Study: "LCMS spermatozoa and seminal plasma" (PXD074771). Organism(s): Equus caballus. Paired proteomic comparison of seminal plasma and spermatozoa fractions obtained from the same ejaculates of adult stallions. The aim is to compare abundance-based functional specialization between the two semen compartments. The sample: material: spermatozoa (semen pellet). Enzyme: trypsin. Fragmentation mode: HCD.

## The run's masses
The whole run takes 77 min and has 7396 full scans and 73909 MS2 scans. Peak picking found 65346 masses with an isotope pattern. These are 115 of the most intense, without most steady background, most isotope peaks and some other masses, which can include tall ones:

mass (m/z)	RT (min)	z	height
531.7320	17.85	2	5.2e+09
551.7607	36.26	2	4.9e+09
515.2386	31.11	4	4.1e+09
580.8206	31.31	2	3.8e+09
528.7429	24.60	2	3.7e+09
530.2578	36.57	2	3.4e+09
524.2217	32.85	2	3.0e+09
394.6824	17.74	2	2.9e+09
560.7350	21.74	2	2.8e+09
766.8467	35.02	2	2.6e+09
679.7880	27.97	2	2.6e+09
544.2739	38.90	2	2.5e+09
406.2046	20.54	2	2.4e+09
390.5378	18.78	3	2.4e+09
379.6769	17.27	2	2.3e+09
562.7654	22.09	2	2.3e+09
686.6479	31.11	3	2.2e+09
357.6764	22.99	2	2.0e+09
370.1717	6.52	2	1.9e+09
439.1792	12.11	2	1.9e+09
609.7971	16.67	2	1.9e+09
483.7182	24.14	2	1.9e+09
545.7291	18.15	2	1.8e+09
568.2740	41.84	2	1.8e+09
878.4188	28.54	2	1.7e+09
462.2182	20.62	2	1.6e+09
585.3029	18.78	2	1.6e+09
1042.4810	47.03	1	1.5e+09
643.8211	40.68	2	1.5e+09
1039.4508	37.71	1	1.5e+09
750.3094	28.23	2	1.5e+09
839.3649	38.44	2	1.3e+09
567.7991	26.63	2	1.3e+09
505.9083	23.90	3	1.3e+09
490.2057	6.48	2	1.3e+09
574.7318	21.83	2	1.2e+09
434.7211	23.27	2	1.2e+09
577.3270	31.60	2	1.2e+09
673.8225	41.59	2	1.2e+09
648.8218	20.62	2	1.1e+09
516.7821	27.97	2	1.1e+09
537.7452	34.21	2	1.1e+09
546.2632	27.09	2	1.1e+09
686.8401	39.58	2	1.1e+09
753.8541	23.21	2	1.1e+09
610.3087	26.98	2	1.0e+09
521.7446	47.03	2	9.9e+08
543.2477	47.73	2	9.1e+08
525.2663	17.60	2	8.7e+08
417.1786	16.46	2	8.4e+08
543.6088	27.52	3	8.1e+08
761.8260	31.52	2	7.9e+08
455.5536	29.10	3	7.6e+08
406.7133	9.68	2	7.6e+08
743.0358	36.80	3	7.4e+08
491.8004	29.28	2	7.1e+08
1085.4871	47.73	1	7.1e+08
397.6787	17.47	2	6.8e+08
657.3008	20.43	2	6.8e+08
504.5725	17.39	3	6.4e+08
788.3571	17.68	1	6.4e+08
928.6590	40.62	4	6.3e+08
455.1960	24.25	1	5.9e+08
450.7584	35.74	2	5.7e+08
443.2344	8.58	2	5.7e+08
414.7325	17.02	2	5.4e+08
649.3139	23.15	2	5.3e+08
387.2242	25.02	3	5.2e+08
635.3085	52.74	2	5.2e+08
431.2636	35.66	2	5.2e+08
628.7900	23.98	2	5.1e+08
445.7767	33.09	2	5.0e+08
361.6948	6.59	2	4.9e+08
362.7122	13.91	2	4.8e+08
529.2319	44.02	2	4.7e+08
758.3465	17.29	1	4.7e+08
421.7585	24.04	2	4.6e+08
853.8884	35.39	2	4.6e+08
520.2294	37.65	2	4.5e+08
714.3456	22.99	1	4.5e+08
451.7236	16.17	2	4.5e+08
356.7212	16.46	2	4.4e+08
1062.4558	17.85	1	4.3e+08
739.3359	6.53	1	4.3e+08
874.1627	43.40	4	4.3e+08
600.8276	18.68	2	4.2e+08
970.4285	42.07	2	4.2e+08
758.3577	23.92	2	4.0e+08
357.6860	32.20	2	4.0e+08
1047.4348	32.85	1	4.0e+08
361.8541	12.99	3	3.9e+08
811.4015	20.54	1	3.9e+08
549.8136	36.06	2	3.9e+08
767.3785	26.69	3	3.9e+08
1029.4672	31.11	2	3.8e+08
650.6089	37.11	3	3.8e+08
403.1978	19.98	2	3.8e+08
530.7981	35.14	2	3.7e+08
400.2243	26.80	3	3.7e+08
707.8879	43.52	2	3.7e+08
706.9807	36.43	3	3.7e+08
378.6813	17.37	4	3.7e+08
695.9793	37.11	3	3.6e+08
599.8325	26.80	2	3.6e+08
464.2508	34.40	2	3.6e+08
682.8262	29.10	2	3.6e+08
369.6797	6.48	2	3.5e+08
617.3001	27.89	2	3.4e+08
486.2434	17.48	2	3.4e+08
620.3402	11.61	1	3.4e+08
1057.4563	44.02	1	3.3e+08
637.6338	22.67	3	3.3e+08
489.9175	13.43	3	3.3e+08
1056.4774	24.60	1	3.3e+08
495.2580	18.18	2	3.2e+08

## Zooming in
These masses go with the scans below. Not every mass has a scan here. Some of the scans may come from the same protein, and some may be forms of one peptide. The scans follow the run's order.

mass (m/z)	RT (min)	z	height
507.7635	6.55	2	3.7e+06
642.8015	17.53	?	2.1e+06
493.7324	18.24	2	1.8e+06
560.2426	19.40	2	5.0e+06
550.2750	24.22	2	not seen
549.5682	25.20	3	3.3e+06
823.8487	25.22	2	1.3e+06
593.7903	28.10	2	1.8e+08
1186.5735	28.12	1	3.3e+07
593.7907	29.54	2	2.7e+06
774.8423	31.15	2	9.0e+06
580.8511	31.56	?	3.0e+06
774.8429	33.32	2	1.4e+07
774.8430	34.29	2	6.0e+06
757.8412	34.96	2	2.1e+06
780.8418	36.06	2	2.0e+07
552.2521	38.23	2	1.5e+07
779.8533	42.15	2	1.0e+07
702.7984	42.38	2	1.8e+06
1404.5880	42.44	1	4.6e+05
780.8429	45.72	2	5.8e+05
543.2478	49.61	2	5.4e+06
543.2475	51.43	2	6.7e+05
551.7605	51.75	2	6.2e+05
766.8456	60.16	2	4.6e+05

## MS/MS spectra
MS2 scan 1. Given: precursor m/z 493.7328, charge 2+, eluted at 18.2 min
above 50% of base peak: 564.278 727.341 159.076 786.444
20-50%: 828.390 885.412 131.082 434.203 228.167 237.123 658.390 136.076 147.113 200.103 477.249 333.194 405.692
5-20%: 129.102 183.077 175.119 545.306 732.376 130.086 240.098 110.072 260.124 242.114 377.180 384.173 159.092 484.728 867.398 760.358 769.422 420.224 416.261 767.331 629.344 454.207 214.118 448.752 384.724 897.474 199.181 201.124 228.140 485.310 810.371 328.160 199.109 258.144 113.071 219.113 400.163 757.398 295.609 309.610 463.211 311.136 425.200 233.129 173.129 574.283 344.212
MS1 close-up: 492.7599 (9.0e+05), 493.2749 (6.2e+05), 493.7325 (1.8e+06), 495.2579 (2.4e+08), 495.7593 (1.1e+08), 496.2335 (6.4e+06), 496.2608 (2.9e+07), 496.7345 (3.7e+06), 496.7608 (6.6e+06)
Assignment: TGTYSGSWK (almost certain)
Assigned peaks:
564.278	y5
727.341	y6
159.076	b2
828.390	y7
885.412	y8
131.082	a2
434.203	y8-H2O++
136.076	Imm-Y
147.113	y1
477.249	y4
333.194	y2
405.692	y7-H2O++
129.102	y1-H2O
130.086	y1-NH3
260.124	b3
242.114	b3-H2O
159.092	Imm-W
484.728	precursor-H2O++
867.398	y8-H2O
420.224	y3
810.371	y7-H2O

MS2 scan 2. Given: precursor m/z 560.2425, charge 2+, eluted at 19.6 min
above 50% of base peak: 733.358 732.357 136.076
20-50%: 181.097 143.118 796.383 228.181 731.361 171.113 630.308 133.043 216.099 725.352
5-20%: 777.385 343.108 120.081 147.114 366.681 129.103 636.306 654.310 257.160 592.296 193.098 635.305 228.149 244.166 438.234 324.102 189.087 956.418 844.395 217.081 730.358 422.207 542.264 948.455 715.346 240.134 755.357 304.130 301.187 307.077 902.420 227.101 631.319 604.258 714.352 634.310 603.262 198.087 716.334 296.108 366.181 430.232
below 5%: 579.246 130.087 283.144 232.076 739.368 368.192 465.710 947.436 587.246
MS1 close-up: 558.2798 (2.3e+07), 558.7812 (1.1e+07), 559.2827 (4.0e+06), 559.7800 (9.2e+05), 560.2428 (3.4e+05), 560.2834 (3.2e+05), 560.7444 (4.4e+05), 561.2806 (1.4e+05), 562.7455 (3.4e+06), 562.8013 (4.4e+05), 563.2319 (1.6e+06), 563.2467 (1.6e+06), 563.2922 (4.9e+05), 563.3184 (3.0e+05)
Assignment: YC[+57.0215]AATD[+57.0215]YAK (less likely)
Assigned peaks:
136.076	Imm-Y
796.383	y7
133.043	Imm-C(cam)
725.352	y6
147.114	y1
129.103	y1-H2O
636.306	y5-H2O
654.310	y5
324.102	b2
956.418	y8
296.108	a2
130.087	y1-NH3

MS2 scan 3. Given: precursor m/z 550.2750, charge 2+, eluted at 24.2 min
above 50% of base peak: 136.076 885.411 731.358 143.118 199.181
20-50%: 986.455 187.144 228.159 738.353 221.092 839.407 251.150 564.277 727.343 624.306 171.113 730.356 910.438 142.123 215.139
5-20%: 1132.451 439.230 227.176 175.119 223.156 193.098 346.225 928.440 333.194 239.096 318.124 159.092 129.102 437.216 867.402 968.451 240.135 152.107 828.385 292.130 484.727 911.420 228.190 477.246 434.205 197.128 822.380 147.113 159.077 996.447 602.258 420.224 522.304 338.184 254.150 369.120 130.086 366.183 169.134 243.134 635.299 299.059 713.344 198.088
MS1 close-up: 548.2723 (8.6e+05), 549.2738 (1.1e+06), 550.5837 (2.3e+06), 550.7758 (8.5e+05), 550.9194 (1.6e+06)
Against scan 1, the neutral mass is about 113.08 Da heavier. The peaks in common include scan 1's y1, y2, y3, y4, y5, y6, y7 and y8.
Assignment: LTGTYSGSWK (almost certain)
Assigned peaks:
136.076	Imm-Y
885.411	y8
986.455	y9
187.144	a2
564.277	y5
727.343	y6
215.139	b2
333.194	y2
159.092	Imm-W
129.102	y1-H2O
867.402	y8-H2O
968.451	y9-H2O
828.385	y7
484.727	y9-H2O++
477.246	y4
434.205	y8-H2O++
197.128	b2-H2O
147.113	y1
420.224	y3
254.150	b3-H2O
130.086	y1-NH3

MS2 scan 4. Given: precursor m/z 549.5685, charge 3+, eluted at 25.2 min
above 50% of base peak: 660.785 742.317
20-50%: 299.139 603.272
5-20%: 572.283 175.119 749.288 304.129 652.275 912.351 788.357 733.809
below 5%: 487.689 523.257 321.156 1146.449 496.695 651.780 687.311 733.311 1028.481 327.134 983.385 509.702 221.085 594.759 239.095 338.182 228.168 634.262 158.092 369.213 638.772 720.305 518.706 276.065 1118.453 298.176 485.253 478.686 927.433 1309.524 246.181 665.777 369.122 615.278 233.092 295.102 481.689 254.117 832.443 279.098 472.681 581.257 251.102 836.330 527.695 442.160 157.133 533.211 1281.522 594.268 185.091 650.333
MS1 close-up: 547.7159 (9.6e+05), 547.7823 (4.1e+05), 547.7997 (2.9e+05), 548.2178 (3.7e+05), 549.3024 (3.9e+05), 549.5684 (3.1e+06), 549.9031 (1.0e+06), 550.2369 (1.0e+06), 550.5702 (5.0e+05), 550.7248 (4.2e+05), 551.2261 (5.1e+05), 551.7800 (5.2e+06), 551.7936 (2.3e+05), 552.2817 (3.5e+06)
Assignment: YYDC[+57.0215]TRTDSFYR (almost certain)
Assigned peaks:
660.785	y10++
742.317	y11++
299.139	a2
603.272	y9++
572.283	y4
175.119	y1
652.275	y10-NH3++
788.357	y6
733.809	y11-NH3++
523.257	y8++
321.156	y2-NH3
651.780	y10-H2O++
687.311	y5
733.311	y11-H2O++
1028.481	y8-NH3
327.134	b2
594.759	y9-NH3++
338.182	y2
158.092	y1-NH3
276.065	internal-DC[+57.0215]
485.253	y3
927.433	y7-NH3
1309.524	b10
279.098	internal-YD
251.102	internal-YD-CO
442.160	b3
533.211	internal-DC[+57.0215]TR
1281.522	a10
594.268	y9-H2O++

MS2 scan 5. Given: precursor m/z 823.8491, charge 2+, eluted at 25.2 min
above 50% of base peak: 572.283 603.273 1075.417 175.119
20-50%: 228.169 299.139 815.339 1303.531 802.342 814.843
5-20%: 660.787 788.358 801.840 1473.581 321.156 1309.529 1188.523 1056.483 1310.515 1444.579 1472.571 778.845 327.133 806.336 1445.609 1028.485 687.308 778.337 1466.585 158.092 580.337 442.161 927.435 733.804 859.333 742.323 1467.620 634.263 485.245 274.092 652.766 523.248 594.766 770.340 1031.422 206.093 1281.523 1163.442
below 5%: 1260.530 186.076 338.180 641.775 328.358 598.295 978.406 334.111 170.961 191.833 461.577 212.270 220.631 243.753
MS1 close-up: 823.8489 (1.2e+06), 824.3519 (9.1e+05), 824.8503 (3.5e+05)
The same neutral mass as scan 4, in a different charge state and at about the same time. The peaks in common include that scan's y3, y4, y5, y6, y8++, y9++, y10++ and y11++.
Assignment: YYDC[+57.0215]TRTDSFYR (almost certain)
Assigned peaks:
572.283	y4
603.273	y9++
1075.417	b8
175.119	y1
299.139	a2
815.339	precursor-NH3++
1303.531	y10-NH3
814.843	precursor-H2O++
660.787	y10++
788.358	y6
1473.581	b11 M+1
321.156	y2-NH3
1309.529	b10
1188.523	y9-NH3
1444.579	a11
1472.571	b11
327.133	b2
1028.485	y8-NH3
687.308	y5
1466.585	y11-NH3
158.092	y1-NH3
442.161	b3
927.435	y7-NH3
733.804	y11-NH3++
859.333	b6
742.323	y11++
485.245	y3
523.248	y8++
594.766	y9-NH3++
770.340	y6-H2O
1281.523	a10
338.180	y2

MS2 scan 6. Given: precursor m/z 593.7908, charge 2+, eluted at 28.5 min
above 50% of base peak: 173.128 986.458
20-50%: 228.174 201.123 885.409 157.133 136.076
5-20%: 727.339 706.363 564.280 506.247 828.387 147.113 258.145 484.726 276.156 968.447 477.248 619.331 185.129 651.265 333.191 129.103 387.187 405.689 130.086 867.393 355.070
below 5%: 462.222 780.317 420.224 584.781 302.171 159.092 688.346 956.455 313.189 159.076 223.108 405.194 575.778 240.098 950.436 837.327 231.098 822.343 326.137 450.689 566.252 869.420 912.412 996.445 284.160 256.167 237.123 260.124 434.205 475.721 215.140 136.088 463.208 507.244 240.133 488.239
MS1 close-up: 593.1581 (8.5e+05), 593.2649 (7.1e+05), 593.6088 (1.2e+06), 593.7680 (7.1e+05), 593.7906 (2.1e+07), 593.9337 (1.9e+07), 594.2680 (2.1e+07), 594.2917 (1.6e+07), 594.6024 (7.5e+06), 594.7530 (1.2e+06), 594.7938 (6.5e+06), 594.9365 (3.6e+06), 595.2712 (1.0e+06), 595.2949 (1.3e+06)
Compared with scan 3, this peptide measures about 87.03 Da heavier. The peaks in common include scan 3's y2, y3, y4, y5, y6, y7, y8 and y9. Moved by the same mass: that scan's b2 to 302.171 (b3 here).
Assignment: SLTGTYSGSWK (almost certain)
Assigned peaks:
173.128	a2
986.458	y9
201.123	b2
885.409	y8
136.076	Imm-Y
727.339	y6
564.280	y5
828.387	y7
147.113	y1
484.726	y9-H2O++
968.447	y9-H2O
477.248	y4
333.191	y2
129.103	y1-H2O
405.689	y7-H2O++
130.086	y1-NH3
867.393	y8-H2O
420.224	y3
584.781	precursor-H2O++
302.171	b3
159.092	Imm-W
159.076	internal-TG
284.160	b3-H2O
260.124	internal-TGT
434.205	y8-H2O++
215.140	internal-LT

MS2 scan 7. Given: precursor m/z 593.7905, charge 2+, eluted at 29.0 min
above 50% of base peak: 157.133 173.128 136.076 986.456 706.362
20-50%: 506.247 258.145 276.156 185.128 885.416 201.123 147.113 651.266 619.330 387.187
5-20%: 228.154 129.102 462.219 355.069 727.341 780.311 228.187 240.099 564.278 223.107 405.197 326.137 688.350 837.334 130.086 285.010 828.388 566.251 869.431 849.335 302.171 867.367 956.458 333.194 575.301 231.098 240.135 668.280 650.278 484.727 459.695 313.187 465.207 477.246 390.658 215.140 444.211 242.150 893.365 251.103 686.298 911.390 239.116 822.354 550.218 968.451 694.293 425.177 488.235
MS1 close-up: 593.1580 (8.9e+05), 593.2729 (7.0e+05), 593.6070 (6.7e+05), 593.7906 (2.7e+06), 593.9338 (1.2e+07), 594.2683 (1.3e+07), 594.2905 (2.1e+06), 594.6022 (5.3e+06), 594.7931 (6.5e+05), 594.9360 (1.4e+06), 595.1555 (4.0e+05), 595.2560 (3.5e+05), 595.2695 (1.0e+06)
Same precursor as scan 6. The peaks in common include that scan's y1, y2, y4, y5, y6, y7, y8 and y9.
Assignment: SLTGTYSGSWK (almost certain)
Assigned peaks:
173.128	a2
136.076	Imm-Y
986.456	y9
885.416	y8
201.123	b2
147.113	y1
129.102	y1-H2O
727.341	y6
564.278	y5
130.086	y1-NH3
828.388	y7
302.171	b3
333.194	y2
484.727	y9-H2O++
477.246	y4
968.451	y9-H2O

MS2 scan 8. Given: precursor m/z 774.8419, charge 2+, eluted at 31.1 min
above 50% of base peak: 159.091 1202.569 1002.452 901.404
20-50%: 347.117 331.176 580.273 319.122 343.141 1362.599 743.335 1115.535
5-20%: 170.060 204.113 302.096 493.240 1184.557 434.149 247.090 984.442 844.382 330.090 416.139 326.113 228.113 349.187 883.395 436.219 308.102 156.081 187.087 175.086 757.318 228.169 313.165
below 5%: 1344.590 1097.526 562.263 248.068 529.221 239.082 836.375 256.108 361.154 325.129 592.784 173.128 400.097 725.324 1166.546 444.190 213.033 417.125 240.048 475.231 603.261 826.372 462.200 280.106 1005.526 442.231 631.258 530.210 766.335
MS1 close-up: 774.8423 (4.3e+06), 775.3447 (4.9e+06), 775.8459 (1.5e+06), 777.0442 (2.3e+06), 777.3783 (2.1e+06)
Assignment: WC[+57.0215]SLTGTYSGSW[+15.9949]K (more likely than not)
Assigned peaks:
159.091	Imm-W
1202.569	y11
1002.452	y9
901.404	y8
347.117	b2
331.176	y2-H2O
580.273	y5
319.122	a2
343.141	internal-C[+57.0215]SL-H2O
1362.599	y12
743.335	y6
1115.535	y10
493.240	y4
1184.557	y11-H2O
434.149	b3
984.442	y9-H2O
844.382	y7
416.139	b3-H2O
349.187	y2
883.395	y8-H2O
436.219	y3
1344.590	y12-H2O
1097.526	y10-H2O
562.263	y5-H2O
248.068	internal-C[+57.0215]S
529.221	b4-H2O
361.154	internal-C[+57.0215]SL
592.784	y11-H2O++
725.324	y6-H2O
475.231	y4-H2O
826.372	y7-H2O
462.200	internal-C[+57.0215]SLT
766.335	precursor-NH3++

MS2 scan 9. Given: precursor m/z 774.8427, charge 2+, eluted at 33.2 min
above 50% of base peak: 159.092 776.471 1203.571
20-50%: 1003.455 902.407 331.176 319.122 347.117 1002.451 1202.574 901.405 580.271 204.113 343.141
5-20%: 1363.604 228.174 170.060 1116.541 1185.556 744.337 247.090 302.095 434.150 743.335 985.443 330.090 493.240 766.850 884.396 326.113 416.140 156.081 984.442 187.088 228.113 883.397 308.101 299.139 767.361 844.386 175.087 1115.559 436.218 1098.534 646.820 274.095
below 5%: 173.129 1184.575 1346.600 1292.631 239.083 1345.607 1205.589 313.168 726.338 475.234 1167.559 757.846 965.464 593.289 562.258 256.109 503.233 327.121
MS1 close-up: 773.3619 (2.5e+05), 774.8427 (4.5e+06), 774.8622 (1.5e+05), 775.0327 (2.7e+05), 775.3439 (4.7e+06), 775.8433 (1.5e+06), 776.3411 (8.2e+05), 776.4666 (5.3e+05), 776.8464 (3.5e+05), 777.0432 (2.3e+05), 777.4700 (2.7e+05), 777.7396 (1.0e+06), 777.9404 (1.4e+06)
Assignment: WC[+57.0215]SLTGTYSGSW[+15.9949]K (more likely than not)
Assigned peaks:
159.092	Imm-W
331.176	y2-H2O
319.122	a2
347.117	b2
1002.451	y9
1202.574	y11
901.405	y8
580.271	y5
434.150	b3
743.335	y6
493.240	y4
416.140	b3-H2O
984.442	y9-H2O
883.397	y8-H2O
844.386	y7
436.218	y3
475.234	y4-H2O
562.258	y5-H2O

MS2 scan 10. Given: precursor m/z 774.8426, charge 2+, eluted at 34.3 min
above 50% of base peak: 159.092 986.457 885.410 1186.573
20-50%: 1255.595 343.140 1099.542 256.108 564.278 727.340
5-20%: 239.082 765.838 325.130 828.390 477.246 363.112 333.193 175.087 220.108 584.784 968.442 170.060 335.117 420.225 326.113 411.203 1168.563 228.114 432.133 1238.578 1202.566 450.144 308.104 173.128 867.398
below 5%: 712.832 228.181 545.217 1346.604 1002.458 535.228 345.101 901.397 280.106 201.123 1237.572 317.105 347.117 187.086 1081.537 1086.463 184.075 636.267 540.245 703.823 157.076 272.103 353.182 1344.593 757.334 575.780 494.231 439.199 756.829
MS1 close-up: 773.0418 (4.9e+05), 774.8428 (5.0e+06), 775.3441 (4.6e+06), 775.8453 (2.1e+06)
Against scan 6, the neutral mass is about 362.10 Da heavier. Shared peaks include that scan's y2, y3, y4, y5, y6, y7, y8 and y9.
Assignment: W[+15.9949]C[+57.0215]SLTGTYSGSWK (highly likely)
Assigned peaks:
159.092	Imm-W
986.457	y9
885.410	y8
1186.573	y11
1099.542	y10
564.278	y5
727.340	y6
765.838	precursor-H2O++
828.390	y7
477.246	y4
363.112	b2
333.193	y2
175.087	a1
584.784	y11-H2O++
968.442	y9-H2O
335.117	a2
420.225	y3
1168.563	y11-H2O
432.133	b3-H2O
450.144	b3
173.128	internal-SL-CO
867.398	y8-H2O
545.217	b4-H2O
1346.604	y12
345.101	b2-H2O
201.123	internal-SL
1081.537	y10-H2O

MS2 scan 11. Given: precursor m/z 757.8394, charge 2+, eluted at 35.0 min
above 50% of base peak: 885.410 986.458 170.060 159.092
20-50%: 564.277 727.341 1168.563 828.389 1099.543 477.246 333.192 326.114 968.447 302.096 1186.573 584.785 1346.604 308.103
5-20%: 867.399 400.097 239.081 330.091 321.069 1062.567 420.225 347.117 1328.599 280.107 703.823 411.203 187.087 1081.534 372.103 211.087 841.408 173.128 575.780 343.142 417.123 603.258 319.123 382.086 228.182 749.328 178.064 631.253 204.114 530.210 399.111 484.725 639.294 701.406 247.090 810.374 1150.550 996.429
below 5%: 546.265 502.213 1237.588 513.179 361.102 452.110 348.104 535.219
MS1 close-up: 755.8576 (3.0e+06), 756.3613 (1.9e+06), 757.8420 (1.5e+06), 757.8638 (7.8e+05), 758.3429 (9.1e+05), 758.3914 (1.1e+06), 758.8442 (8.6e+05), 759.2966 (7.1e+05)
Against scan 10, this peptide measures about 34.01 Da lighter. The peaks in common include that scan's y3, y4, y5, y6, y7, y8, y9 and y10.
Assignment: WC[+57.0215]S[-18.0106]LTGTYSGSWK (more likely than not); alternatively WC[+57.0215]SLT[-18.0106]GTYSGSWK (less likely)
The fragments leave the site open.
Assigned peaks, assuming the first:
885.410	y8
986.458	y9
159.092	Imm-W
564.277	y5
727.341	y6
1168.563	y11
828.389	y7
1099.543	y10
477.246	y4
333.192	y2
968.447	y9-H2O
584.785	y11++
867.399	y8-H2O
420.225	y3
347.117	b2
1328.599	y12
1081.534	y10-H2O
575.780	y11-H2O++
343.142	internal-C[+57.0215]S[-18.0106]L
319.123	a2
749.328	precursor-NH3++
484.725	y9-H2O++
810.374	y7-H2O
1150.550	y11-H2O
546.265	y5-H2O

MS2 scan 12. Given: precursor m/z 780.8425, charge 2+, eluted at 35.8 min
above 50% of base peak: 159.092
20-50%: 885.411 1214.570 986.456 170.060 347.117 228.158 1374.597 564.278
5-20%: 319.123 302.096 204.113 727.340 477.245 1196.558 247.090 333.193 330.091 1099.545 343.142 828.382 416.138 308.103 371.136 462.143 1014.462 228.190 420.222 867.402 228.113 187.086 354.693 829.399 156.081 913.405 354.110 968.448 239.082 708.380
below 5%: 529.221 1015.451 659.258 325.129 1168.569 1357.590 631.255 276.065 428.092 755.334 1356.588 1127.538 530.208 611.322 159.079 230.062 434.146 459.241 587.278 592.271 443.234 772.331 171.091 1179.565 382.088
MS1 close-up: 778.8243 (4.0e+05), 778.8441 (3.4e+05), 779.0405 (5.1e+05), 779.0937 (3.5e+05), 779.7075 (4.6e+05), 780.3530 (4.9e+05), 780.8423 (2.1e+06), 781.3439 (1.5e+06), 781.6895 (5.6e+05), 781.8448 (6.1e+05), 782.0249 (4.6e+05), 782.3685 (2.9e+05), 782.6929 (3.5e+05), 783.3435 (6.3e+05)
Relative to scan 10, the neutral mass is about 12.00 Da heavier. Recurring here: scan 10's y3, y4, y5, y6, y7, y8, y9 and y10. Moved by the same mass: scan 10's b3 to 462.143.
Assignment: WC[+57.0215]S[+27.9949]LTGTYSGSWK (about even); alternatively WC[+57.0215]SLT[+27.9949]GTYSGSWK (less likely)
The fragments leave the site open.
Assigned peaks, assuming the first:
159.092	Imm-W
885.411	y8
1214.570	y11
986.456	y9
347.117	b2
1374.597	y12
564.278	y5
319.123	a2
727.340	y6
477.245	y4
1196.558	y11-H2O
333.193	y2
1099.545	y10
828.382	y7
462.143	b3
420.222	y3
867.402	y8-H2O
968.448	y9-H2O
1357.590	y12-H2O M+1
276.065	internal-C[+57.0215]S[+27.9949]
1356.588	y12-H2O
434.146	a3
772.331	precursor-NH3++

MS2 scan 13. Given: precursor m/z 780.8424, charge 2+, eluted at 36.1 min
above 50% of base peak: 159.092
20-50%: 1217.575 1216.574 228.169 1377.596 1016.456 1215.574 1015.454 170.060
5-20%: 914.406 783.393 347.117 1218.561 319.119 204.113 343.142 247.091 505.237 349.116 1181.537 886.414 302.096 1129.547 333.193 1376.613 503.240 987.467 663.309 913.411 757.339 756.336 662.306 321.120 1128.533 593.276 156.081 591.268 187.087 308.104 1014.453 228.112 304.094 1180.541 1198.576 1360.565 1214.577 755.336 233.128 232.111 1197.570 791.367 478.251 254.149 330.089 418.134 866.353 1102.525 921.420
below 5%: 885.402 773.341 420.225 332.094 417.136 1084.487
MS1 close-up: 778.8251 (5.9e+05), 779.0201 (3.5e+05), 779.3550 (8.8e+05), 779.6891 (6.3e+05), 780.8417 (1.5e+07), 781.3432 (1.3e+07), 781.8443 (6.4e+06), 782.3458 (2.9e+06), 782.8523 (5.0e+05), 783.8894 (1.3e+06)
Assignment: no reliable match

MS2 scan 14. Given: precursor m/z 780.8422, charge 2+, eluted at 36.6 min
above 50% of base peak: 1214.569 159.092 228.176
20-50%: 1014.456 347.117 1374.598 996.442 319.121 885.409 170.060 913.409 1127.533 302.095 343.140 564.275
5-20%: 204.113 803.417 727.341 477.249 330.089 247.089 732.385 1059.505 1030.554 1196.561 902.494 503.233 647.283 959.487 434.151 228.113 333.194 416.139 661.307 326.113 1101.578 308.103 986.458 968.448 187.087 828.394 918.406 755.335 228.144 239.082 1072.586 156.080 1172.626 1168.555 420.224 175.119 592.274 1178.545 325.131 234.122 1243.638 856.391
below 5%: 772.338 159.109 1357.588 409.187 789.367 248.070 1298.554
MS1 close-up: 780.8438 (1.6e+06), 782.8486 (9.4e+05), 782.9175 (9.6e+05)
Compared with scan 10, the neutral mass is about 12.00 Da heavier. The peaks in common include that scan's y2, y3, y4, y5, y6, y7 and y8.
Assignment: WC[+57.0215]SLT[+27.9949]GTYSGSWK (about even); alternatively WC[+57.0215]SLTGT[+27.9949]YSGSWK (less likely); alternatively WC[+57.0215]SLTGTYS[+27.9949]GSWK (less likely)
The fragments leave the site open.
Assigned peaks, assuming the first:
1214.569	y11
159.092	Imm-W
1014.456	y9
347.117	b2
1374.598	y12
996.442	y9-H2O
319.121	a2
885.409	y8
1127.533	y10
564.275	y5
727.341	y6
477.249	y4
1196.561	y11-H2O
434.151	b3
333.194	y2
416.139	b3-H2O
828.394	y7
420.224	y3
772.338	precursor-NH3++
1357.588	y12-NH3
248.070	internal-C[+57.0215]S

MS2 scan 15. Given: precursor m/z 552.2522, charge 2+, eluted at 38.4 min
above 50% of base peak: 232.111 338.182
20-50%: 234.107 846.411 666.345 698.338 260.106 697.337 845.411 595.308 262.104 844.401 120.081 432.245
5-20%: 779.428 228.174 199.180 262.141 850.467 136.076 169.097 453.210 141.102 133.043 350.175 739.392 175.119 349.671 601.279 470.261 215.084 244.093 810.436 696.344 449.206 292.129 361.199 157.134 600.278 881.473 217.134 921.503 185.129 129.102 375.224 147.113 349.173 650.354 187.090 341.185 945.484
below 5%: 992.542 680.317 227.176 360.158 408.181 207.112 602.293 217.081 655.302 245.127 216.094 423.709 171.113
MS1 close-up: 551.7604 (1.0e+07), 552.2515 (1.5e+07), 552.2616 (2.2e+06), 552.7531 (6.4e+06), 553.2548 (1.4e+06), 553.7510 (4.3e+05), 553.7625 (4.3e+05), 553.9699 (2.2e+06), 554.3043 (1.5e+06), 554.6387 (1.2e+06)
Assignment: C[+57.0215]VFPFN[+0.9840]YR (almost certain)
Assigned peaks:
232.111	a2
338.182	y2
260.106	b2
697.337	y5
844.401	y6
120.081	Imm-F
136.076	Imm-Y
453.210	y3
133.043	a1
175.119	y1
292.129	y4-NH3++
600.278	y4
349.173	y5++
360.158	internal-PFN[+0.9840]

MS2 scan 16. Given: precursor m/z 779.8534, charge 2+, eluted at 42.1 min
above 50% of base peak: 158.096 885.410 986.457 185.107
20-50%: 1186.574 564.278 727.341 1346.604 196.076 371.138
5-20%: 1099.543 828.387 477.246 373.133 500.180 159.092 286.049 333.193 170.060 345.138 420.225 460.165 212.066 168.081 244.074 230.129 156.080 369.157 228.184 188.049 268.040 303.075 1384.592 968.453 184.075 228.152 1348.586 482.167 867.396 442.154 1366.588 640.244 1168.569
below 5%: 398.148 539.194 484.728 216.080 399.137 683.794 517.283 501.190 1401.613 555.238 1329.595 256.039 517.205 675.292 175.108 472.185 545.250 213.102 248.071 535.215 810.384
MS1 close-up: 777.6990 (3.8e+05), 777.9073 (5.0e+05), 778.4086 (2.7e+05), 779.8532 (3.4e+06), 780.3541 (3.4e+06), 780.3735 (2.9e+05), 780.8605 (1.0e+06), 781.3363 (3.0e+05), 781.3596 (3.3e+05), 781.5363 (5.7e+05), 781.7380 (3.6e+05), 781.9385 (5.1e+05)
Relative to scan 10, this peptide measures about 10.02 Da heavier. The peaks in common include that scan's y5, y6, y7, y8, y9, y10, y11 and y12. Moved by the same mass: scan 10's b2 to 373.133, b3 to 460.165.
Assignment: [+26.0157]-WC[+57.0215]SLTGTYSGSWK (highly likely)
Assigned peaks:
885.410	y8
986.457	y9
185.107	a1
1186.574	y11
564.278	y5
727.341	y6
1346.604	y12
1099.543	y10
828.387	y7
477.246	y4
373.133	b2
159.092	Imm-W
333.193	y2
345.138	a2
420.225	y3
460.165	b3
968.453	y9-H2O
867.396	y8-H2O
442.154	b3-H2O
1168.569	y11-H2O
484.728	y9-H2O++
555.238	b4-H2O
213.102	b1
248.071	internal-C[+57.0215]S
810.384	y7-H2O

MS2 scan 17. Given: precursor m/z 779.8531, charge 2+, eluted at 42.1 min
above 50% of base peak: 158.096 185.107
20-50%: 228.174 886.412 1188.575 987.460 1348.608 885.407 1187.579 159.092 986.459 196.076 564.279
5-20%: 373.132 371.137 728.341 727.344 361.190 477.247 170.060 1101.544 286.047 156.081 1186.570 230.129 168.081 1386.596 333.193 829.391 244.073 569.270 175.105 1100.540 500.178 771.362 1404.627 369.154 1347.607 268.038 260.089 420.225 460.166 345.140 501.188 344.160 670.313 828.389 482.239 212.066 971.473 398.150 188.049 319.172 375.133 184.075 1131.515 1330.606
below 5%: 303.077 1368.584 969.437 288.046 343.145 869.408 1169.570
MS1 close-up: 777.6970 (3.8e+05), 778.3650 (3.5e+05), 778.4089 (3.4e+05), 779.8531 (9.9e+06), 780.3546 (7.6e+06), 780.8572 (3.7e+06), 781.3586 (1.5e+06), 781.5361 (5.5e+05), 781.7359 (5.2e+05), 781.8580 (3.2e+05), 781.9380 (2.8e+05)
Same precursor as scan 16 and at about the same time. The peaks in common include scan 16's y3, y4, y5, y6, y7, y8, y9 and y11.
Assignment: [+26.0157]-WC[+57.0215]SLTGTYSGSWK (highly likely)
Assigned peaks:
185.107	a1
885.407	y8
159.092	Imm-W
986.459	y9
564.279	y5
373.132	b2
727.344	y6
477.247	y4
1186.570	y11
333.193	y2
420.225	y3
460.166	b3
345.140	a2
828.389	y7
969.437	y9-NH3

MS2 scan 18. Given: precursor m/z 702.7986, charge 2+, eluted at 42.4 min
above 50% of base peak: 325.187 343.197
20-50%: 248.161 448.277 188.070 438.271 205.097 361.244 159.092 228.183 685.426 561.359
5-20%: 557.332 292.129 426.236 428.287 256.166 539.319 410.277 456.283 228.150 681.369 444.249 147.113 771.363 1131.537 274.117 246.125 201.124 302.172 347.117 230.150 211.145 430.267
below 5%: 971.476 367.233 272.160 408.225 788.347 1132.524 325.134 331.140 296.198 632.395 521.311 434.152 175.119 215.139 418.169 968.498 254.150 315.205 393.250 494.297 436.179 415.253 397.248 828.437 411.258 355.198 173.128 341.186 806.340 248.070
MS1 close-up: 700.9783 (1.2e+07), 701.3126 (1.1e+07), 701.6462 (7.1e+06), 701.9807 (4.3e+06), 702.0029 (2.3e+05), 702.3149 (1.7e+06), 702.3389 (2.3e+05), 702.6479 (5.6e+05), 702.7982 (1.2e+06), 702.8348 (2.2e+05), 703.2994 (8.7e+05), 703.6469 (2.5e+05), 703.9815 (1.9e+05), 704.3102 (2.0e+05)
Assignment: WC[+57.0215]SLTGTYSGSW (highly likely)
Assigned peaks:
205.097	y1
159.092	Imm-W
292.129	y2
274.117	y2-H2O
347.117	b2
788.347	b7-H2O
331.140	y3-H2O
434.152	b3
418.169	y4-H2O
436.179	y4
806.340	b7

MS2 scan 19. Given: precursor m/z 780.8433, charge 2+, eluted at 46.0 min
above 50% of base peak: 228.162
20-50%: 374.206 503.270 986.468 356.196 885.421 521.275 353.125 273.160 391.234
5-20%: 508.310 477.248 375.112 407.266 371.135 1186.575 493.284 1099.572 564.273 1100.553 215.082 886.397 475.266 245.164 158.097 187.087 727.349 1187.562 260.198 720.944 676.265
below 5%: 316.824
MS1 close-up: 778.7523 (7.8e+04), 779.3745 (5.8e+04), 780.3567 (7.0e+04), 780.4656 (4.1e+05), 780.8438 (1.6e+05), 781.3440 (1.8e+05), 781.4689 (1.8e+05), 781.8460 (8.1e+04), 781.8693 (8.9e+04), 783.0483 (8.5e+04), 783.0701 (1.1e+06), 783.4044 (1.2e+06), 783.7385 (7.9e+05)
Relative to scan 16, the neutral mass is about 1.98 Da heavier. Recurring here: that scan's y4, y5, y6, y8, y9 and y11. Shifted by that mass: scan 16's b1 to 215.082, b2 to 375.112.
Assignment: [+27.9949]-WC[+57.0215]SLTGTYSGSWK (highly likely)
Assigned peaks:
986.468	y9
885.421	y8
477.248	y4
375.112	b2
1186.575	y11
564.273	y5
215.082	b1
187.087	a1
727.349	y6
676.265	b5

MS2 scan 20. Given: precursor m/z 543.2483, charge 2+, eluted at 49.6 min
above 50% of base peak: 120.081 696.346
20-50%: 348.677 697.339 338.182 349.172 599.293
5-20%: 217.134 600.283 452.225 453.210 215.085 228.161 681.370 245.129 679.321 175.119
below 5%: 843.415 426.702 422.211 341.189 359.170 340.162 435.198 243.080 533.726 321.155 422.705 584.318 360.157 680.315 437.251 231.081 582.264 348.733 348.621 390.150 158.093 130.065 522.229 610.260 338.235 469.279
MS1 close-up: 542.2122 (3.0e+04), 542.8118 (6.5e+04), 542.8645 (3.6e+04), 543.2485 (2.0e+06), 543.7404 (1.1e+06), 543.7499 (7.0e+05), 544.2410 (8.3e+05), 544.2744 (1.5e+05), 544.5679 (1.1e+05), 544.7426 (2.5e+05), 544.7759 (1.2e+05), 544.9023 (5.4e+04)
Assignment: C[+39.9949]VFPFNYR (more likely than not)
Assigned peaks:
120.081	Imm-F
696.346	y5
348.677	y5++
338.182	y2
599.293	y4
217.134	internal-FP-CO
452.225	y3
215.085	a2
245.129	internal-FP
679.321	y5-NH3
175.119	y1
843.415	y6
422.211	y6++
359.170	internal-PFN
340.162	y5-NH3++
435.198	y3-NH3
243.080	b2
321.155	y2-NH3
582.264	y4-NH3
390.150	b3
158.093	y1-NH3

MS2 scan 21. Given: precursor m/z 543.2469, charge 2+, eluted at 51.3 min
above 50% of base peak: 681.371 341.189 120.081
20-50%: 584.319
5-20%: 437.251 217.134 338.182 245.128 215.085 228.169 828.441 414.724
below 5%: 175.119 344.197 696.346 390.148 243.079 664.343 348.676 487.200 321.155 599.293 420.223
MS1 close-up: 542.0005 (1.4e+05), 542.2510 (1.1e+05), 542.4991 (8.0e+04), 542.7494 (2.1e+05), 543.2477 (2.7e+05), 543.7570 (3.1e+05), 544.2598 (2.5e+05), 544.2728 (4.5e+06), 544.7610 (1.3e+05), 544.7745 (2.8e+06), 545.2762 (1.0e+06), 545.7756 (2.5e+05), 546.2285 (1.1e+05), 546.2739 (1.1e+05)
Assignment: C[+39.9949]VFPFNYR (more likely than not)
Assigned peaks:
120.081	Imm-F
338.182	y2
215.085	a2
175.119	y1
344.197	internal-VFP
696.346	y5
390.148	b3
243.079	b2
348.676	y5++
487.200	b4
321.155	y2-NH3
599.293	y4

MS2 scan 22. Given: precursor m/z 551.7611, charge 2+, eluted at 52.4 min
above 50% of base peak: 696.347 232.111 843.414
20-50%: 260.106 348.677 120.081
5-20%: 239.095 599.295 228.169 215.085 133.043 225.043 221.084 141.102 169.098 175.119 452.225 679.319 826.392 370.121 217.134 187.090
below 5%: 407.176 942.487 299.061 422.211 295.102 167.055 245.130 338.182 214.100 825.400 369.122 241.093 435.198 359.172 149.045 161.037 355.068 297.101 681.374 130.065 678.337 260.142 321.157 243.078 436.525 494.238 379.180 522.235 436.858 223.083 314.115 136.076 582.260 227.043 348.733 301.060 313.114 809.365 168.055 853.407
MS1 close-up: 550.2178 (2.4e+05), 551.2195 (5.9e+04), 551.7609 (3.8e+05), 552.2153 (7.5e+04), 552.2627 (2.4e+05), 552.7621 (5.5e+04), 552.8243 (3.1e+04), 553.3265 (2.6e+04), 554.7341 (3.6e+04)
Relative to scan 15, this peptide measures about 0.98 Da lighter. Shared peaks include scan 15's b2, y1 and y2. Shifted by that mass, divided by the ion's charge: that scan's y3 to 452.225, y4 to 599.295, y5 to 696.347, y5++ to 348.677, y6 to 843.414.
Assignment: C[+57.0215]VFPFNYR (almost certain)
Assigned peaks:
696.347	y5
232.111	a2
843.414	y6
260.106	b2
348.677	y5++
120.081	Imm-F
599.295	y4
133.043	a1
175.119	y1
452.225	y3
679.319	y5-NH3
826.392	y6-NH3
217.134	internal-FP-CO
407.176	b3
942.487	y7
422.211	y6++
245.130	internal-FP
338.182	y2
435.198	y3-NH3
359.172	internal-PFN
321.157	y2-NH3
379.180	a3
522.235	internal-PFNY
136.076	Imm-Y

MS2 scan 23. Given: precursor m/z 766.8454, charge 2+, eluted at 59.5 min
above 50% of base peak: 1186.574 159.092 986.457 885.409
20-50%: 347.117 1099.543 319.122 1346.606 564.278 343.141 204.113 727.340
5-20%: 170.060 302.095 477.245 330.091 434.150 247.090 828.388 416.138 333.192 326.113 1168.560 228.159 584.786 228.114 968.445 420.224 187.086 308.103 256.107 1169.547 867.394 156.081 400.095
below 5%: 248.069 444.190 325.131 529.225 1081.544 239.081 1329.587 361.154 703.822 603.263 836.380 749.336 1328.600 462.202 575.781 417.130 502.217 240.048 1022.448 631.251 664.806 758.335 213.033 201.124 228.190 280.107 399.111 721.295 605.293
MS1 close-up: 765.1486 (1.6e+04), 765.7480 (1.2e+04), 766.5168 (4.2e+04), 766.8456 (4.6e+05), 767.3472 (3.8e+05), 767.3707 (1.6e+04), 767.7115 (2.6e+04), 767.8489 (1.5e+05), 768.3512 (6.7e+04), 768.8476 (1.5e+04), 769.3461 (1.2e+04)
Relative to scan 10, the neutral mass is about 15.99 Da lighter. The peaks in common include that scan's y5, y6, y7, y8, y9, y10, y11 and y12. Moved by the same mass: that scan's b2 to 347.117, b3 to 434.150.
Assignment: WC[+57.0215]SLTGTYSGSWK (almost certain)
Assigned peaks:
1186.574	y11
159.092	Imm-W
986.457	y9
885.409	y8
347.117	b2
1099.543	y10
319.122	a2
1346.606	y12
564.278	y5
343.141	internal-C[+57.0215]SL-H2O
727.340	y6
477.245	y4
434.150	b3
828.388	y7
416.138	b3-H2O
333.192	y2
1168.560	y11-H2O
584.786	y11-H2O++
968.445	y9-H2O
420.224	y3
1169.547	y11-NH3
867.394	y8-H2O
248.069	internal-C[+57.0215]S
529.225	b4-H2O
1329.587	y12-NH3
361.154	internal-C[+57.0215]SL
1328.600	y12-H2O
462.202	internal-C[+57.0215]SLT
664.806	y12-H2O++
758.335	precursor-NH3++
201.124	internal-SL

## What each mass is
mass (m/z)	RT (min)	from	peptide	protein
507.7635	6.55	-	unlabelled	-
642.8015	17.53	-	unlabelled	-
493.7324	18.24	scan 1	TGTYSGSWK	Seminal plasma protein HSP-1 (P81121)
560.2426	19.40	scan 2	YC[+57.0215]AATD[+57.0215]YAK (only a guess)	Seminal plasma protein HSP-1 (P81121), if the peptide is right
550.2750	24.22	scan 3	LTGTYSGSWK	Seminal plasma protein HSP-1 (P81121)
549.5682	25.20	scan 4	YYDC[+57.0215]TRTDSFYR	Seminal plasma protein HSP-1 (P81121)
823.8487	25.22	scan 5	YYDC[+57.0215]TRTDSFYR	Seminal plasma protein HSP-1 (P81121)
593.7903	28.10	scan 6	SLTGTYSGSWK	Seminal plasma protein HSP-1 (P81121)
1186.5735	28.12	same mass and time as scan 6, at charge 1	SLTGTYSGSWK	Seminal plasma protein HSP-1 (P81121)
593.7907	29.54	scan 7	SLTGTYSGSWK	Seminal plasma protein HSP-1 (P81121)
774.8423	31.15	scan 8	WC[+57.0215]SLTGTYSGSW[+15.9949]K (uncertain)	Seminal plasma protein HSP-1 (P81121), if the peptide is right
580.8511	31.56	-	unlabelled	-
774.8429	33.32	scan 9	WC[+57.0215]SLTGTYSGSW[+15.9949]K (uncertain)	Seminal plasma protein HSP-1 (P81121), if the peptide is right
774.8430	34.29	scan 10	W[+15.9949]C[+57.0215]SLTGTYSGSWK	Seminal plasma protein HSP-1 (P81121)
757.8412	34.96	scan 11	WC[+57.0215]S[-18.0106]LTGTYSGSWK (site uncertain)	Seminal plasma protein HSP-1 (P81121)
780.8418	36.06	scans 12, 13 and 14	WC[+57.0215]SLT[+27.9949]GTYSGSWK (site uncertain)	Seminal plasma protein HSP-1 (P81121)
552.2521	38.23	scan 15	C[+57.0215]VFPFN[+0.9840]YR	Seminal plasma protein HSP-1 (P81121)
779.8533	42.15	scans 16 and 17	[+26.0157]-WC[+57.0215]SLTGTYSGSWK	Seminal plasma protein HSP-1 (P81121)
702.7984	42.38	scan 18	WC[+57.0215]SLTGTYSGSW	Seminal plasma protein HSP-1 (P81121)
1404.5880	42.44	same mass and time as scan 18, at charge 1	WC[+57.0215]SLTGTYSGSW	Seminal plasma protein HSP-1 (P81121)
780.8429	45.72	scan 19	[+27.9949]-WC[+57.0215]SLTGTYSGSWK	Seminal plasma protein HSP-1 (P81121)
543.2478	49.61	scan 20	C[+39.9949]VFPFNYR (uncertain)	Seminal plasma protein HSP-1 (P81121), if the peptide is right
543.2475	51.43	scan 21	C[+39.9949]VFPFNYR (uncertain)	Seminal plasma protein HSP-1 (P81121), if the peptide is right
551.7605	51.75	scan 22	C[+57.0215]VFPFNYR	Seminal plasma protein HSP-1 (P81121)
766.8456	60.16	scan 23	WC[+57.0215]SLTGTYSGSWK	Seminal plasma protein HSP-1 (P81121)

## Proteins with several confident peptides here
- Scans 1, 3, 4, 5, 6, 7, 10, 11, 14, 15, 16, 17, 18, 19, 22 and 23: 7 peptides of Seminal plasma protein HSP-1 (P81121). These scans cover residues 34-41 and 45-69 of its 120 residues. Scans 2, 8, 9, 12, 20 and 21 may belong here too.